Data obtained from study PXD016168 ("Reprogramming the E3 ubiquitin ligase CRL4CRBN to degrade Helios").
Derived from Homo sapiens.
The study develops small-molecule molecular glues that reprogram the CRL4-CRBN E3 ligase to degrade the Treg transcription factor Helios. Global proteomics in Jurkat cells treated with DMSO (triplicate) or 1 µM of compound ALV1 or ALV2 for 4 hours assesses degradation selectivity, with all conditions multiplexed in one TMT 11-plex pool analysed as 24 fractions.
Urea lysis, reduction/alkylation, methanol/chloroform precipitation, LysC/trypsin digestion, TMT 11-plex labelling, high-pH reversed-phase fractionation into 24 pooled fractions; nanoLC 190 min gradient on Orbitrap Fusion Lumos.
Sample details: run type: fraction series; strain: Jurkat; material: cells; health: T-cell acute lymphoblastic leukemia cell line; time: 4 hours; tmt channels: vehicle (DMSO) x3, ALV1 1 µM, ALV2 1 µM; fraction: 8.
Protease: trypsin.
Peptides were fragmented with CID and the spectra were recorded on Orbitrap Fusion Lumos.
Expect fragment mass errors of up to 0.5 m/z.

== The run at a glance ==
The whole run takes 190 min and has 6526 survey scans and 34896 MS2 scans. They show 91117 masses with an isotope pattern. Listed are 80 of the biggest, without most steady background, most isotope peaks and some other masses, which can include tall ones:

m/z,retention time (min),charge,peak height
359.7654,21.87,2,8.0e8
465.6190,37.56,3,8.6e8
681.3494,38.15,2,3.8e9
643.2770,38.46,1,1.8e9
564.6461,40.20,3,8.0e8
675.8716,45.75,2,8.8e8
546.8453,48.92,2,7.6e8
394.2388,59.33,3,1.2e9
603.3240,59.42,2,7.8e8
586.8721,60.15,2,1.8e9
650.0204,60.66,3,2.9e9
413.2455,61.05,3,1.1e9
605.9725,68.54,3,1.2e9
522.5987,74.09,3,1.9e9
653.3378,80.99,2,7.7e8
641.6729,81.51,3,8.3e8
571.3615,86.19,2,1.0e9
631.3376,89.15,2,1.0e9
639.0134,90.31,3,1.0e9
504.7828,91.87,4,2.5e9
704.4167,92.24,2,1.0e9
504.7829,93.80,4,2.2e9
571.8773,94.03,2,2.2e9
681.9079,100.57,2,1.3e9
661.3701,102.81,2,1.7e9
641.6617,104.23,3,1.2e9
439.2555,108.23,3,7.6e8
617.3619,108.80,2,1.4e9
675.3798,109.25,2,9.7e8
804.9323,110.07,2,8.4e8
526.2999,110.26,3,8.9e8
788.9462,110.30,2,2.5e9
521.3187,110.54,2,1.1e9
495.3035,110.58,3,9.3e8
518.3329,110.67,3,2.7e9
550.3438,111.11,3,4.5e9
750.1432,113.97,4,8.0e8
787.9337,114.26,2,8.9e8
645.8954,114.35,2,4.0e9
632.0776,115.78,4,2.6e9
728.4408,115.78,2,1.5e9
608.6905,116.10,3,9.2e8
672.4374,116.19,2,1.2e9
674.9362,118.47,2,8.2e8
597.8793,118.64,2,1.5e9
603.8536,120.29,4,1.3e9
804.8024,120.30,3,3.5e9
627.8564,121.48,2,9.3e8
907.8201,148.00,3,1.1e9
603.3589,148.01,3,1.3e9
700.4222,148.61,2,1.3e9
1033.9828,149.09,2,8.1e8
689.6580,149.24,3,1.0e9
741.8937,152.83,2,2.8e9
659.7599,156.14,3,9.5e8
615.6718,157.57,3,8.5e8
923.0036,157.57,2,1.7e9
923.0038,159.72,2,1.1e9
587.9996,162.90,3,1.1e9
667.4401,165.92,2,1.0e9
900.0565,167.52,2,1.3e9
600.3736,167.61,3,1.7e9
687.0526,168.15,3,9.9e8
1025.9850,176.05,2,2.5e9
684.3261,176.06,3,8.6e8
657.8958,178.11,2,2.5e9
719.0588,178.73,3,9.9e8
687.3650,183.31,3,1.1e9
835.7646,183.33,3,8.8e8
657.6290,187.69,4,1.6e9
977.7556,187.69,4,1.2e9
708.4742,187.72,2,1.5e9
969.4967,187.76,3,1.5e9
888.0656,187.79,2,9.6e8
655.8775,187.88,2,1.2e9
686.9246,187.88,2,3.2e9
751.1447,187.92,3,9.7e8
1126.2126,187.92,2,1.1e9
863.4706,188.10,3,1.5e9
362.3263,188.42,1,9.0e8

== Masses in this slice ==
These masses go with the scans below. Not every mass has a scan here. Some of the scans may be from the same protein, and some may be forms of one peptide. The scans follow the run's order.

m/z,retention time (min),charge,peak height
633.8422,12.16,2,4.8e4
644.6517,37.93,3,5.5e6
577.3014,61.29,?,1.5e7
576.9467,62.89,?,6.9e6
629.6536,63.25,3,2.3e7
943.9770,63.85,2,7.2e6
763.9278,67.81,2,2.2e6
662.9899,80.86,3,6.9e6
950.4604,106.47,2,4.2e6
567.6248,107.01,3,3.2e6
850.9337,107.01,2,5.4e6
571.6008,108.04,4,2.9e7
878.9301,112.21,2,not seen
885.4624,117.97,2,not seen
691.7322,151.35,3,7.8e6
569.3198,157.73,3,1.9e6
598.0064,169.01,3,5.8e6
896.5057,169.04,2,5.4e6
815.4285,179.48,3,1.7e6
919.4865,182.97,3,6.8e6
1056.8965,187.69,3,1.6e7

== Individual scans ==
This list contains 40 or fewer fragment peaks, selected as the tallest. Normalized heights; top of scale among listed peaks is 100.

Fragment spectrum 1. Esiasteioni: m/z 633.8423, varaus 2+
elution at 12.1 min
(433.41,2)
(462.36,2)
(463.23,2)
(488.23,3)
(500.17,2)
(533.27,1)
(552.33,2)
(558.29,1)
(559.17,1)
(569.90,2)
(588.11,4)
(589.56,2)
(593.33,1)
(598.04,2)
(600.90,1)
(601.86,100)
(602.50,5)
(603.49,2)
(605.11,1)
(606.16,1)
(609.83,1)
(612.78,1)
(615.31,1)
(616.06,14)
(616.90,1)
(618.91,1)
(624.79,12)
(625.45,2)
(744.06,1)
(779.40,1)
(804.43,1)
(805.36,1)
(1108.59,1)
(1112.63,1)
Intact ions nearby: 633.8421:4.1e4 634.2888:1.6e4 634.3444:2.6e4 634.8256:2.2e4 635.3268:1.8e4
First choice: (tmt)-EEM(ox)QAGK(tmt) [0.90]
Protein: CCR4-NOT transcription complex subunit 4 (CNOT4, O95628)
Ions assigned:
488.23,b2
624.79,prec-H2O 2+

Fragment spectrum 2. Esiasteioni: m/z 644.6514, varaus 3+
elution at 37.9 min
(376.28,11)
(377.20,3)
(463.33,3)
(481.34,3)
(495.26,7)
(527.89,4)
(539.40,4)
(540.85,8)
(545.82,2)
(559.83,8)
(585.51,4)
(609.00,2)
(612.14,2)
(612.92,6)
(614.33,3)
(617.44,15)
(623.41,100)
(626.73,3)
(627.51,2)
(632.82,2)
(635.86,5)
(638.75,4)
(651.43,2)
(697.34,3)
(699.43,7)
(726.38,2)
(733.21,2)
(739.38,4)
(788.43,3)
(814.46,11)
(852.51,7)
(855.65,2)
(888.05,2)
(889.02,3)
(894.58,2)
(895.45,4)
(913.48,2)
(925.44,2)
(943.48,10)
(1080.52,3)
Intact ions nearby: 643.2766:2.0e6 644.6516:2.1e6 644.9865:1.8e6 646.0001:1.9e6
First choice: (tmt)-YAM(ox)QLHEDC(cam)YK(tmt) [0.99]
Protein: Nonsense-mediated mRNA decay factor SMG8 (SMG8, Q8ND04)
Ions assigned:
376.28,y1
539.40,y2
699.43,y3
814.46,y4
943.48,y5
1080.52,y6
540.85,y6 2+
739.38,b4
852.51,b5
495.26,b6 2+
559.83,b7 2+
617.44,b8 2+
697.34,b9 2+
463.33,y5-H2O 2+
377.20,y1 isotope

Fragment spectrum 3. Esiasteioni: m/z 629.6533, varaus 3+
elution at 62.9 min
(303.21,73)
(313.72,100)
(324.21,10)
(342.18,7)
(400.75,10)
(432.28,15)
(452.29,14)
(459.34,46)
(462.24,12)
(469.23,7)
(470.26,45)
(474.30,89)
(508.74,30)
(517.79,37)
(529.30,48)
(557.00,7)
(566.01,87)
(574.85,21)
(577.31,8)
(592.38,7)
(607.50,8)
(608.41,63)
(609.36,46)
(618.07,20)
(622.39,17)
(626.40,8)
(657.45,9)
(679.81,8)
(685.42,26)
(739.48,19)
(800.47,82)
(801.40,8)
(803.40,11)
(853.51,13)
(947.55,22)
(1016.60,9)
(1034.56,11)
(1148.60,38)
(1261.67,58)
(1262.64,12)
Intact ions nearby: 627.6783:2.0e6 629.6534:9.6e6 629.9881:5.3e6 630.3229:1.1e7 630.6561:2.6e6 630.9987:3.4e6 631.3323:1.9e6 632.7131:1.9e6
First choice: (tmt)-GATPEDFSNLPPEQR [0.99]
Protein: Formin-binding protein 1 (FNBP1, Q96RU3)
Ions assigned:
303.21,y2
432.28,y3
529.30,y4
626.40,y5
313.72,y5 2+
739.48,y6
853.51,y7
459.34,b3
685.42,b5
800.47,b6
400.75,b6 2+
947.55,b7
474.30,b7 2+
1034.56,b8
517.79,b8 2+
1148.60,b9
574.85,b9 2+
1261.67,b10
679.81,b11 2+
608.41,y5-H2O
1016.60,b8-H2O
508.74,b8-H2O 2+
566.01,b9-H2O 2+
622.39,b10-H2O 2+
657.45,a5 or y11-H2O 2+
801.40,b6 isotope
1262.64,b10 isotope

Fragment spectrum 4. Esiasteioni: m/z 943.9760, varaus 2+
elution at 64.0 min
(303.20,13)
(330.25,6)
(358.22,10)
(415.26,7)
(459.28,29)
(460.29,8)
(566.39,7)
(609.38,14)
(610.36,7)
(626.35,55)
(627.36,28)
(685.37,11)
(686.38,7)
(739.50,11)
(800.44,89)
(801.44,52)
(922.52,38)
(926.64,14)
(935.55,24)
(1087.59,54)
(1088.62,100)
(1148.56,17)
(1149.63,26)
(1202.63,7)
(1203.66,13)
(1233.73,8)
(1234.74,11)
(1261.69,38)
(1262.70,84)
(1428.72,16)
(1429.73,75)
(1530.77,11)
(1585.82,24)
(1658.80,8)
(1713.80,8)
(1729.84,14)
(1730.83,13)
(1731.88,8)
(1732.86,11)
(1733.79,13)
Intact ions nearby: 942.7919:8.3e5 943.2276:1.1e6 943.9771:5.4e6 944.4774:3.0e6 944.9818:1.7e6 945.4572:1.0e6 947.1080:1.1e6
Same neutral mass as scan 3, in a different charge state. Shared peaks include that scan's b3, b5, b6, b9, b10, y2, y5 and y6.
First choice: (tmt)-GATPEDFSNLPPEQR [0.99]
Protein: Formin-binding protein 1 (FNBP1, Q96RU3)
Ions assigned:
303.20,y2
626.35,y5
739.50,y6
1087.59,y9
1202.63,y10
1428.72,y12
358.22,b2
459.28,b3
685.37,b5
800.44,b6
1148.56,b9
1261.69,b10
415.26,y3-NH3
609.38,y5-NH3
922.52,y8-H2O
330.25,a2
1233.73,a10
460.29,b3 isotope
610.36,y5-NH3 isotope
627.36,y5 isotope
801.44,b6 isotope

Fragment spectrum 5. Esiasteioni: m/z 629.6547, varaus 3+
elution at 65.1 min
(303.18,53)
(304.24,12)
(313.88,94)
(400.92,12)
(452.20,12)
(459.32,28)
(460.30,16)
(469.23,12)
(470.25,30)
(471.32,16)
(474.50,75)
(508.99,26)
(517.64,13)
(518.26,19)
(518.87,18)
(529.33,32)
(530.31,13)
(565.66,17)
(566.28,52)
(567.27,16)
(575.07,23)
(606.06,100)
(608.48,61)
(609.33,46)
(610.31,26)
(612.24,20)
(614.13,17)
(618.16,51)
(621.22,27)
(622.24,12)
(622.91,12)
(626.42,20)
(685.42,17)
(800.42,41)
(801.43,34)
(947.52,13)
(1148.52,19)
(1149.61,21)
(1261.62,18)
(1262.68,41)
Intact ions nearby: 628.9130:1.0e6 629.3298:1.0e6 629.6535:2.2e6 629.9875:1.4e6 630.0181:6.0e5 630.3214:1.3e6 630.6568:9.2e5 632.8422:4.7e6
Same precursor as scan 3, but 2 min later. Recurring here: scan 3's b8 2+, b9, b9 2+, b10, y2, y4, y5 and y5 2+.
First choice: (tmt)-GATPEDFSNLPPEQR [0.99]
Protein: Formin-binding protein 1 (FNBP1, Q96RU3)
Ions assigned:
303.18,y2
529.33,y4
626.42,y5
313.88,y5 2+
459.32,b3
685.42,b5
800.42,b6
400.92,b6 2+
947.52,b7
474.50,b7 2+
517.64,b8 2+
1148.52,b9
575.07,b9 2+
1261.62,b10
508.99,b8-H2O 2+
530.31,y4 isotope

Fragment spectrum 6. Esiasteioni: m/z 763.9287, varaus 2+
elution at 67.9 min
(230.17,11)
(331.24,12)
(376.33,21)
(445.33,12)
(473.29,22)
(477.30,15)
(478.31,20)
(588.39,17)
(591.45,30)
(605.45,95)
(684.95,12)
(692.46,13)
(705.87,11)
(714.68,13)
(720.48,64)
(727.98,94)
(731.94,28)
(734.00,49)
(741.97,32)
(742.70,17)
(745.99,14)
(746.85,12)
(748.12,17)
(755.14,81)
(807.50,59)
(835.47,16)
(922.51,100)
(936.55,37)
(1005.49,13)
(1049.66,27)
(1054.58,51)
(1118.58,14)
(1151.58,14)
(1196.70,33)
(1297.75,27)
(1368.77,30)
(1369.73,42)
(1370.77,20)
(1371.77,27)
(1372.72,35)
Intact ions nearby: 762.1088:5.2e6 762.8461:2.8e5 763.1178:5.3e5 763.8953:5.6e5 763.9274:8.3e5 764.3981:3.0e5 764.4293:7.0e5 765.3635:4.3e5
First choice: (tmt)-TFLTN(deam)DQTK(tmt) [0.99]
Protein: E3 SUMO-protein ligase RanBP2 (RANBP2, P49792) (or a close relative)
Ions assigned:
376.33,y1
477.30,y2
605.45,y3
720.48,y4
835.47,y5
936.55,y6
1049.66,y7
1196.70,y8
331.24,b1
478.31,b2
591.45,b3
692.46,b4
807.50,b5
922.51,b6
1151.58,b8
588.39,y3-NH3
755.14,prec-H2O 2+

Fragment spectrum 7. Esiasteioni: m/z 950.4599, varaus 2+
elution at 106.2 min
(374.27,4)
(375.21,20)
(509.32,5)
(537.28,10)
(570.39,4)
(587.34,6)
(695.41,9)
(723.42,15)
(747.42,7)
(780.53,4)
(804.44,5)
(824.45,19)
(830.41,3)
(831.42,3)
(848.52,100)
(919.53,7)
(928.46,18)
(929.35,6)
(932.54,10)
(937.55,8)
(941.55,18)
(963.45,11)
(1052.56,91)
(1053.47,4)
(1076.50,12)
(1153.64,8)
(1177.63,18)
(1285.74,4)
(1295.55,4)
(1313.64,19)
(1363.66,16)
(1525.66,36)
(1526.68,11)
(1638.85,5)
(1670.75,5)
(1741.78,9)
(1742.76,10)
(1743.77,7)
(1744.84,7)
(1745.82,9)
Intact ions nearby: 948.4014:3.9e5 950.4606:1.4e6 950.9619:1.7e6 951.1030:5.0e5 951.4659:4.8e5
First choice: (tmt)-GSYWTIDTC(cam)PDISR [0.99]
Protein: Forkhead box protein J2 (FOXJ2, Q9P0K8)
Ions assigned:
375.21,y3
587.34,y5
747.42,y6
848.52,y7
963.45,y8
1076.50,y9
1177.63,y10
1363.66,y11
1526.68,y12
374.27,b2
537.28,b3
723.42,b4
824.45,b5
937.55,b6
1052.56,b7
1153.64,b8
1313.64,b9
1525.66,b11
1638.85,b12
570.39,y5-NH3
830.41,y7-H2O
831.42,y7-NH3
919.53,b6-H2O
1295.55,b9-H2O
509.32,a3
695.41,a4
1285.74,a9
941.55,prec-H2O 2+
1053.47,b7 isotope

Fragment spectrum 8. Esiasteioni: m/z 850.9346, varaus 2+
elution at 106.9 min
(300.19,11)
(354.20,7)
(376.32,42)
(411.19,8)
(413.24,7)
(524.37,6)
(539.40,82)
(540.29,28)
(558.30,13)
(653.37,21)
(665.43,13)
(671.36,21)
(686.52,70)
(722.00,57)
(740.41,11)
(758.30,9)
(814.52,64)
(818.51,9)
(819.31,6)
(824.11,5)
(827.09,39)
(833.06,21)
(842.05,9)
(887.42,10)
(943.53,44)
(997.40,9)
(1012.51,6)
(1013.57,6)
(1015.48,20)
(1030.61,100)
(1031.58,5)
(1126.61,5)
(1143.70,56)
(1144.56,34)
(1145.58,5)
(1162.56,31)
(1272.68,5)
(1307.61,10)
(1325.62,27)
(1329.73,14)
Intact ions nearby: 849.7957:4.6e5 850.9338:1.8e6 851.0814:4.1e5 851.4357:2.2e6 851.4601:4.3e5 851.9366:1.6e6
First choice: EELGELSEQFYK(tmt) [0.99]
Protein: Lon protease homolog 2, peroxisomal (LONP2, Q86WA8)
Ions assigned:
376.32,y1
539.40,y2
686.52,y3
814.52,y4
943.53,y5
1030.61,y6
1143.70,y7
1272.68,y8
1329.73,y9
665.43,y9 2+
722.00,y10 2+
558.30,b5
671.36,b6
758.30,b7
887.42,b8
1015.48,b9
1162.56,b10
1325.62,b11
1012.51,y6-H2O
1013.57,y6-NH3
1126.61,y7-NH3
354.20,b3-H2O
411.19,b4-H2O
653.37,b6-H2O
740.41,b7-H2O
997.40,b9-H2O
1307.61,b11-H2O
842.05,prec-H2O 2+
1031.58,y6 isotope
1144.56,y7 isotope

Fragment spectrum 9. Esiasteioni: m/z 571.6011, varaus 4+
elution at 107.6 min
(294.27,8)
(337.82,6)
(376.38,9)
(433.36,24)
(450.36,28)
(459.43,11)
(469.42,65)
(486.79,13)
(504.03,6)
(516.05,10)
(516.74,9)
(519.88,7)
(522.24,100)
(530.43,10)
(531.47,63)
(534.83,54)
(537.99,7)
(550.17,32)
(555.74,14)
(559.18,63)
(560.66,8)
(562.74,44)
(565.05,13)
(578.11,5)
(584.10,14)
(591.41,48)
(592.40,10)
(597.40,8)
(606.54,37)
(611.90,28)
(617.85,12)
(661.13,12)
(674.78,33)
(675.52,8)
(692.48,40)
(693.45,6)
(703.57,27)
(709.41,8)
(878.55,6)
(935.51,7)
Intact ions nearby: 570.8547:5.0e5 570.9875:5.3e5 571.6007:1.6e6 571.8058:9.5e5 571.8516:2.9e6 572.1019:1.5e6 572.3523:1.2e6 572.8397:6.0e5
First choice: (tmt)-K(tmt)PLTLSLHGWTGTGK(tmt) [0.99]
Protein: Torsin-1A (TOR1A, O14656)
Ions assigned:
376.38,y1
433.36,y2
591.41,y4
692.48,y5
878.55,y6
935.51,y7
294.27,b1 2+
550.17,b6 2+
606.54,b7 2+
674.78,b8 2+
703.57,b9 2+
469.42,b9 3+
531.47,b10 3+
617.85,b13 3+
459.43,y7-H2O 2+
597.40,b7-H2O 2+
592.40,y4 isotope

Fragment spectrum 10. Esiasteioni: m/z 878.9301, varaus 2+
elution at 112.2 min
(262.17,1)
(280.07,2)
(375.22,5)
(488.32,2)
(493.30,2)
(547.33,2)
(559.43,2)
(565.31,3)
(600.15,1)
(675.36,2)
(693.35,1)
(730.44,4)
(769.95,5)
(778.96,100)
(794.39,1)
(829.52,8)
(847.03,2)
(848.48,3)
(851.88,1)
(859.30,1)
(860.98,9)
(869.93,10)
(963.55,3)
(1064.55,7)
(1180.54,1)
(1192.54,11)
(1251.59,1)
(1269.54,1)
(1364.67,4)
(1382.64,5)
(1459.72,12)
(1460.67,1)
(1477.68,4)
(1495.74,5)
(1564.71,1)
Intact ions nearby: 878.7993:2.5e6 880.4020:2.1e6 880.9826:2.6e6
First choice: (ac)-GTPPGLQTDC(cam)EALLSR [0.99]
Protein: snRNA-activating protein complex subunit 1 (SNAPC1, Q16533)
Ions assigned:
262.17,y2
375.22,y3
488.32,y4
559.43,y5
848.48,y7
963.55,y8
1064.55,y9
1192.54,y10
1459.72,y13
730.44,y13 2+
778.96,y14 2+
829.52,y15 2+
565.31,b6
693.35,b7
794.39,b8
1269.54,b12
1382.64,b13
1495.74,b14
769.95,y14-H2O 2+
280.07,b3-H2O
547.33,b6-H2O
675.36,b7-H2O
1180.54,b11-H2O
1251.59,b12-H2O
1364.67,b13-H2O
1477.68,b14-H2O
1564.71,b15-H2O
869.93,prec-H2O 2+
1460.67,y13 isotope

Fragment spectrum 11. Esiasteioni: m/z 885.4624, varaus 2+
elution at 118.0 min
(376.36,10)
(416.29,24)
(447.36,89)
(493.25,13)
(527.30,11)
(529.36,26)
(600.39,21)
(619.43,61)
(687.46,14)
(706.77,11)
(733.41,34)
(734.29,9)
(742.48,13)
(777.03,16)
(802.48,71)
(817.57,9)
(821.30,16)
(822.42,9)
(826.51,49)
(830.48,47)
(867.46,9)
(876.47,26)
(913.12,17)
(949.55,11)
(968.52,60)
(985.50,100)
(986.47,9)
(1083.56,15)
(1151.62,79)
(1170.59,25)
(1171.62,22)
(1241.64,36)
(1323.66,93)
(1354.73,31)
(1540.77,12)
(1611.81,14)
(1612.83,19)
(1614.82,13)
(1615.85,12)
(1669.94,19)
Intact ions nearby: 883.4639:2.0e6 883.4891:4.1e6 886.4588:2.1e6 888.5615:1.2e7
First choice: (tmt)-WLASDFSDGDAK(tmt) [0.99]
Protein: E3 SUMO-protein ligase RanBP2 (RANBP2, P49792) (or a close relative)
Ions assigned:
376.36,y1
447.36,y2
619.43,y4
968.52,y7
1083.56,y8
1170.59,y9
1241.64,y10
1354.73,y11
416.29,b1
529.36,b2
600.39,b3
687.46,b4
802.48,b5
949.55,b6
1151.62,b8
1323.66,b10
876.47,prec-H2O 2+
1171.62,y9 isotope

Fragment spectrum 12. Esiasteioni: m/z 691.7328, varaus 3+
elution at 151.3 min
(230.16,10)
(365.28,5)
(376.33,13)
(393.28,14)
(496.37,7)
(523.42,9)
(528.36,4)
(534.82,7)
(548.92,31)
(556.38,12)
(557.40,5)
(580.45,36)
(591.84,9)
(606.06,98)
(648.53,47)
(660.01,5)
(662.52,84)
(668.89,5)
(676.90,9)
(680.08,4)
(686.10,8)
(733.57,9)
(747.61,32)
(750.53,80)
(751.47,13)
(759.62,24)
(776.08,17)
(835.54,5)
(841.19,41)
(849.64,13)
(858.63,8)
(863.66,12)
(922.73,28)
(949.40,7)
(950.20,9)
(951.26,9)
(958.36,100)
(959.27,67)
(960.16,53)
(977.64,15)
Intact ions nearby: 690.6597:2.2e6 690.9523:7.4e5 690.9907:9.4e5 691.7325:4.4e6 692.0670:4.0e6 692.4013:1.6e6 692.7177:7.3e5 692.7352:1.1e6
First choice: unassigned

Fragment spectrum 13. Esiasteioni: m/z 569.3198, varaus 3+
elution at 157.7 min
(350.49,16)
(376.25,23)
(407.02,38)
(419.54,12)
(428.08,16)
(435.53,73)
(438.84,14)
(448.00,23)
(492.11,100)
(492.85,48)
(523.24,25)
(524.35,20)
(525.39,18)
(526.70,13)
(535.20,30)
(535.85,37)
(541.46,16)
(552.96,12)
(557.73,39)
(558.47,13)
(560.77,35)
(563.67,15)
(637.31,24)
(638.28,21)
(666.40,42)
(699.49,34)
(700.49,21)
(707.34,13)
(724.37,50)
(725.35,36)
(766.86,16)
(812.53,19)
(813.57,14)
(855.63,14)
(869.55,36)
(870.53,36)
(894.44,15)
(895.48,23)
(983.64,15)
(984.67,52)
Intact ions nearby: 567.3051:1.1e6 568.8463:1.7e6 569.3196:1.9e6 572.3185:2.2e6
First choice: (tmt)-GLVQ(deam)ALGLSNFNSR [0.90]
Protein: Aldo-keto reductase family 1 member A1 (AKR1A1, P14550)
Ions assigned:
376.25,y3
523.24,y4
637.31,y5
724.37,y6
419.54,y7 2+
894.44,y8
448.00,y8 2+
699.49,b5
812.53,b6
869.55,b7
435.53,b7 2+
492.11,b8 2+
535.20,b9 2+
707.34,y6-NH3
438.84,y8-H2O 2+
563.67,prec-H2O 3+

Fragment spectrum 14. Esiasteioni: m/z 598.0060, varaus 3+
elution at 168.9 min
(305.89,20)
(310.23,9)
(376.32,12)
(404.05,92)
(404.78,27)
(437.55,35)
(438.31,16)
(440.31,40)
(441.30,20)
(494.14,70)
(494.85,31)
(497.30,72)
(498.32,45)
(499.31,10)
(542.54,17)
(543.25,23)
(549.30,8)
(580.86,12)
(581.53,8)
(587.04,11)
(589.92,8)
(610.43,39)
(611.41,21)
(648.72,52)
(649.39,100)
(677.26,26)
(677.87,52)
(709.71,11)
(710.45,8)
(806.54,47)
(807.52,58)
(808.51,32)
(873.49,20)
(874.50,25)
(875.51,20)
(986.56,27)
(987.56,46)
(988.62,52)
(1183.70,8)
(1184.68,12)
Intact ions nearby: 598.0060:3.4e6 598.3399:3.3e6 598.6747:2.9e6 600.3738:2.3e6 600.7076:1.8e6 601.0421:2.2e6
First choice: (tmt)-M(ox)GIYYIPVLGPAPR [0.99]
Protein: Nucleolar protein 10 (NOL10, Q9BSC4)
Ions assigned:
440.31,y4
497.30,y5
610.43,y6
305.89,y6 2+
806.54,y8
404.05,y8 2+
710.45,b4
873.49,b5
986.56,b6
542.54,b7 2+
648.72,b9 2+
677.26,b10 2+

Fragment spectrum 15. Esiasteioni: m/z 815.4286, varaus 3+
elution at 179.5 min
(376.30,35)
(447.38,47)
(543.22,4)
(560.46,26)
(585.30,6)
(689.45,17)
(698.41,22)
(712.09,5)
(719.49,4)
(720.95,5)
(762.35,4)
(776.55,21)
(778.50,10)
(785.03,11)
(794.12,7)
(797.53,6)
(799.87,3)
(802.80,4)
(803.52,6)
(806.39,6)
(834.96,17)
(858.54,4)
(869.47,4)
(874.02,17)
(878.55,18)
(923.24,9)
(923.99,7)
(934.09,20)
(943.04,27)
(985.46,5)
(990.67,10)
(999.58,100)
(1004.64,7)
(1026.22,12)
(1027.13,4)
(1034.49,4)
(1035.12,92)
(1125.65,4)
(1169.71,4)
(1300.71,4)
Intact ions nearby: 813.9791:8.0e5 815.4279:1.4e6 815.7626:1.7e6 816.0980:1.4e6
First choice: NGHYIIPQMADSLDLSELAK(tmt) [0.99]
Protein: ARF GTPase-activating protein GIT1 (GIT1, Q9Y2X7)
Ions assigned:
376.30,y1
447.38,y2
560.46,y3
689.45,y4
776.55,y5
1004.64,y7
874.02,y14 2+
585.30,b5
698.41,b6
1125.65,b10
720.95,b13 2+
834.96,b15 2+
878.55,b16 2+
943.04,b17 2+
999.58,b18 2+
1035.12,b19 2+
712.09,b13-H2O 2+
869.47,b16-H2O 2+
934.09,b17-H2O 2+
990.67,b18-H2O 2+
1026.22,b19-H2O 2+
778.50,b14 2+ or b7-NH3

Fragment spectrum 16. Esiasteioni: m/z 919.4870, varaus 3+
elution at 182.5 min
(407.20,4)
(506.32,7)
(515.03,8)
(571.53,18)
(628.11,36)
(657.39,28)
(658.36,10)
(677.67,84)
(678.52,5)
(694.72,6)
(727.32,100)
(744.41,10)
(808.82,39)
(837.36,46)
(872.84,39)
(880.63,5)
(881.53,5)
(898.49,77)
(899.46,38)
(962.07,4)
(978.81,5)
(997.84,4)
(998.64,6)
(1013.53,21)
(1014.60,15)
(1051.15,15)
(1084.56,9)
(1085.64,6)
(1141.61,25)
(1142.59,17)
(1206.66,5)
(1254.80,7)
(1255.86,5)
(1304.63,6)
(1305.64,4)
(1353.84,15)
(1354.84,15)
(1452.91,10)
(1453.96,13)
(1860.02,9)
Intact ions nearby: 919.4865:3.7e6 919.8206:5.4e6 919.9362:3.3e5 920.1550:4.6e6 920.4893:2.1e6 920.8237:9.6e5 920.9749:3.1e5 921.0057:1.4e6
First choice: (tmt)-AGQTLQAELLVVYGADPGSPDVNGR [0.99]
Protein: ARF GTPase-activating protein GIT1 (GIT1, Q9Y2X7)
Ions assigned:
657.39,y6
744.41,y7
898.49,y9
1013.53,y10
1084.56,y11
1304.63,y13
515.03,b8 2+
1254.80,b10
628.11,b10 2+
1353.84,b11
677.67,b11 2+
1452.91,b12
727.32,b12 2+
837.36,b14 2+
872.84,b15 2+
978.81,b17 2+
571.53,y12 2+ or b9 2+
808.82,b13 2+ or y16 2+
1141.61,y12 or b9
658.36,y6 isotope
899.46,y9 isotope
1014.60,y10 isotope
1255.86,b10 isotope
1305.64,y13 isotope
1354.84,b11 isotope

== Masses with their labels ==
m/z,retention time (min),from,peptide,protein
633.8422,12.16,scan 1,(tmt)-EEM(ox)QAGK(tmt),CNOT4
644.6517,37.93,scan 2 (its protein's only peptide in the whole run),(tmt)-YAM(ox)QLHEDC(cam)YK(tmt),SMG8 (rests on one peptide)
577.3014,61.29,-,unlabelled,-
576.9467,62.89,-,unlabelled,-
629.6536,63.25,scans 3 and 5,(tmt)-GATPEDFSNLPPEQR,FNBP1
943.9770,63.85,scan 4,(tmt)-GATPEDFSNLPPEQR,FNBP1
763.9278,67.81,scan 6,(tmt)-TFLTN(deam)DQTK(tmt),RANBP2 (or a close relative)
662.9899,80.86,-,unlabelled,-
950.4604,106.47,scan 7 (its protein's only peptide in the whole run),(tmt)-GSYWTIDTC(cam)PDISR,FOXJ2 (rests on one peptide)
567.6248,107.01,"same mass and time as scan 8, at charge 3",EELGELSEQFYK(tmt),LONP2
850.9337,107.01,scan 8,EELGELSEQFYK(tmt),LONP2
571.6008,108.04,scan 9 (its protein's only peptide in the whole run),(tmt)-K(tmt)PLTLSLHGWTGTGK(tmt),TOR1A (rests on one peptide)
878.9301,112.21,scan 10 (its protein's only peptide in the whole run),(ac)-GTPPGLQTDC(cam)EALLSR,SNAPC1 (rests on one peptide)
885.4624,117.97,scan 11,(tmt)-WLASDFSDGDAK(tmt),RANBP2 (or a close relative)
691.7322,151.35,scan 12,unlabelled,-
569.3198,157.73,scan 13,(tmt)-GLVQ(deam)ALGLSNFNSR,AKR1A1
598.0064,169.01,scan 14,(tmt)-M(ox)GIYYIPVLGPAPR,NOL10
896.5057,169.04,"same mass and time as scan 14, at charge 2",(tmt)-M(ox)GIYYIPVLGPAPR,NOL10
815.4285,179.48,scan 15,NGHYIIPQMADSLDLSELAK(tmt),GIT1
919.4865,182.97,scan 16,(tmt)-AGQTLQAELLVVYGADPGSPDVNGR,GIT1
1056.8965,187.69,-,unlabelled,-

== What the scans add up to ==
- Scans 6 and 11: 2 peptides of E3 SUMO-protein ligase RanBP2 (RANBP2, P49792). These scans cover residues 2107-2118 and 2182-2190 of its 3224 residues. Each could also come from a close relative.
- Scans 15 and 16: 2 peptides of ARF GTPase-activating protein GIT1 (GIT1, Q9Y2X7). These scans cover residues 177-201 and 243-262 of its 761 residues.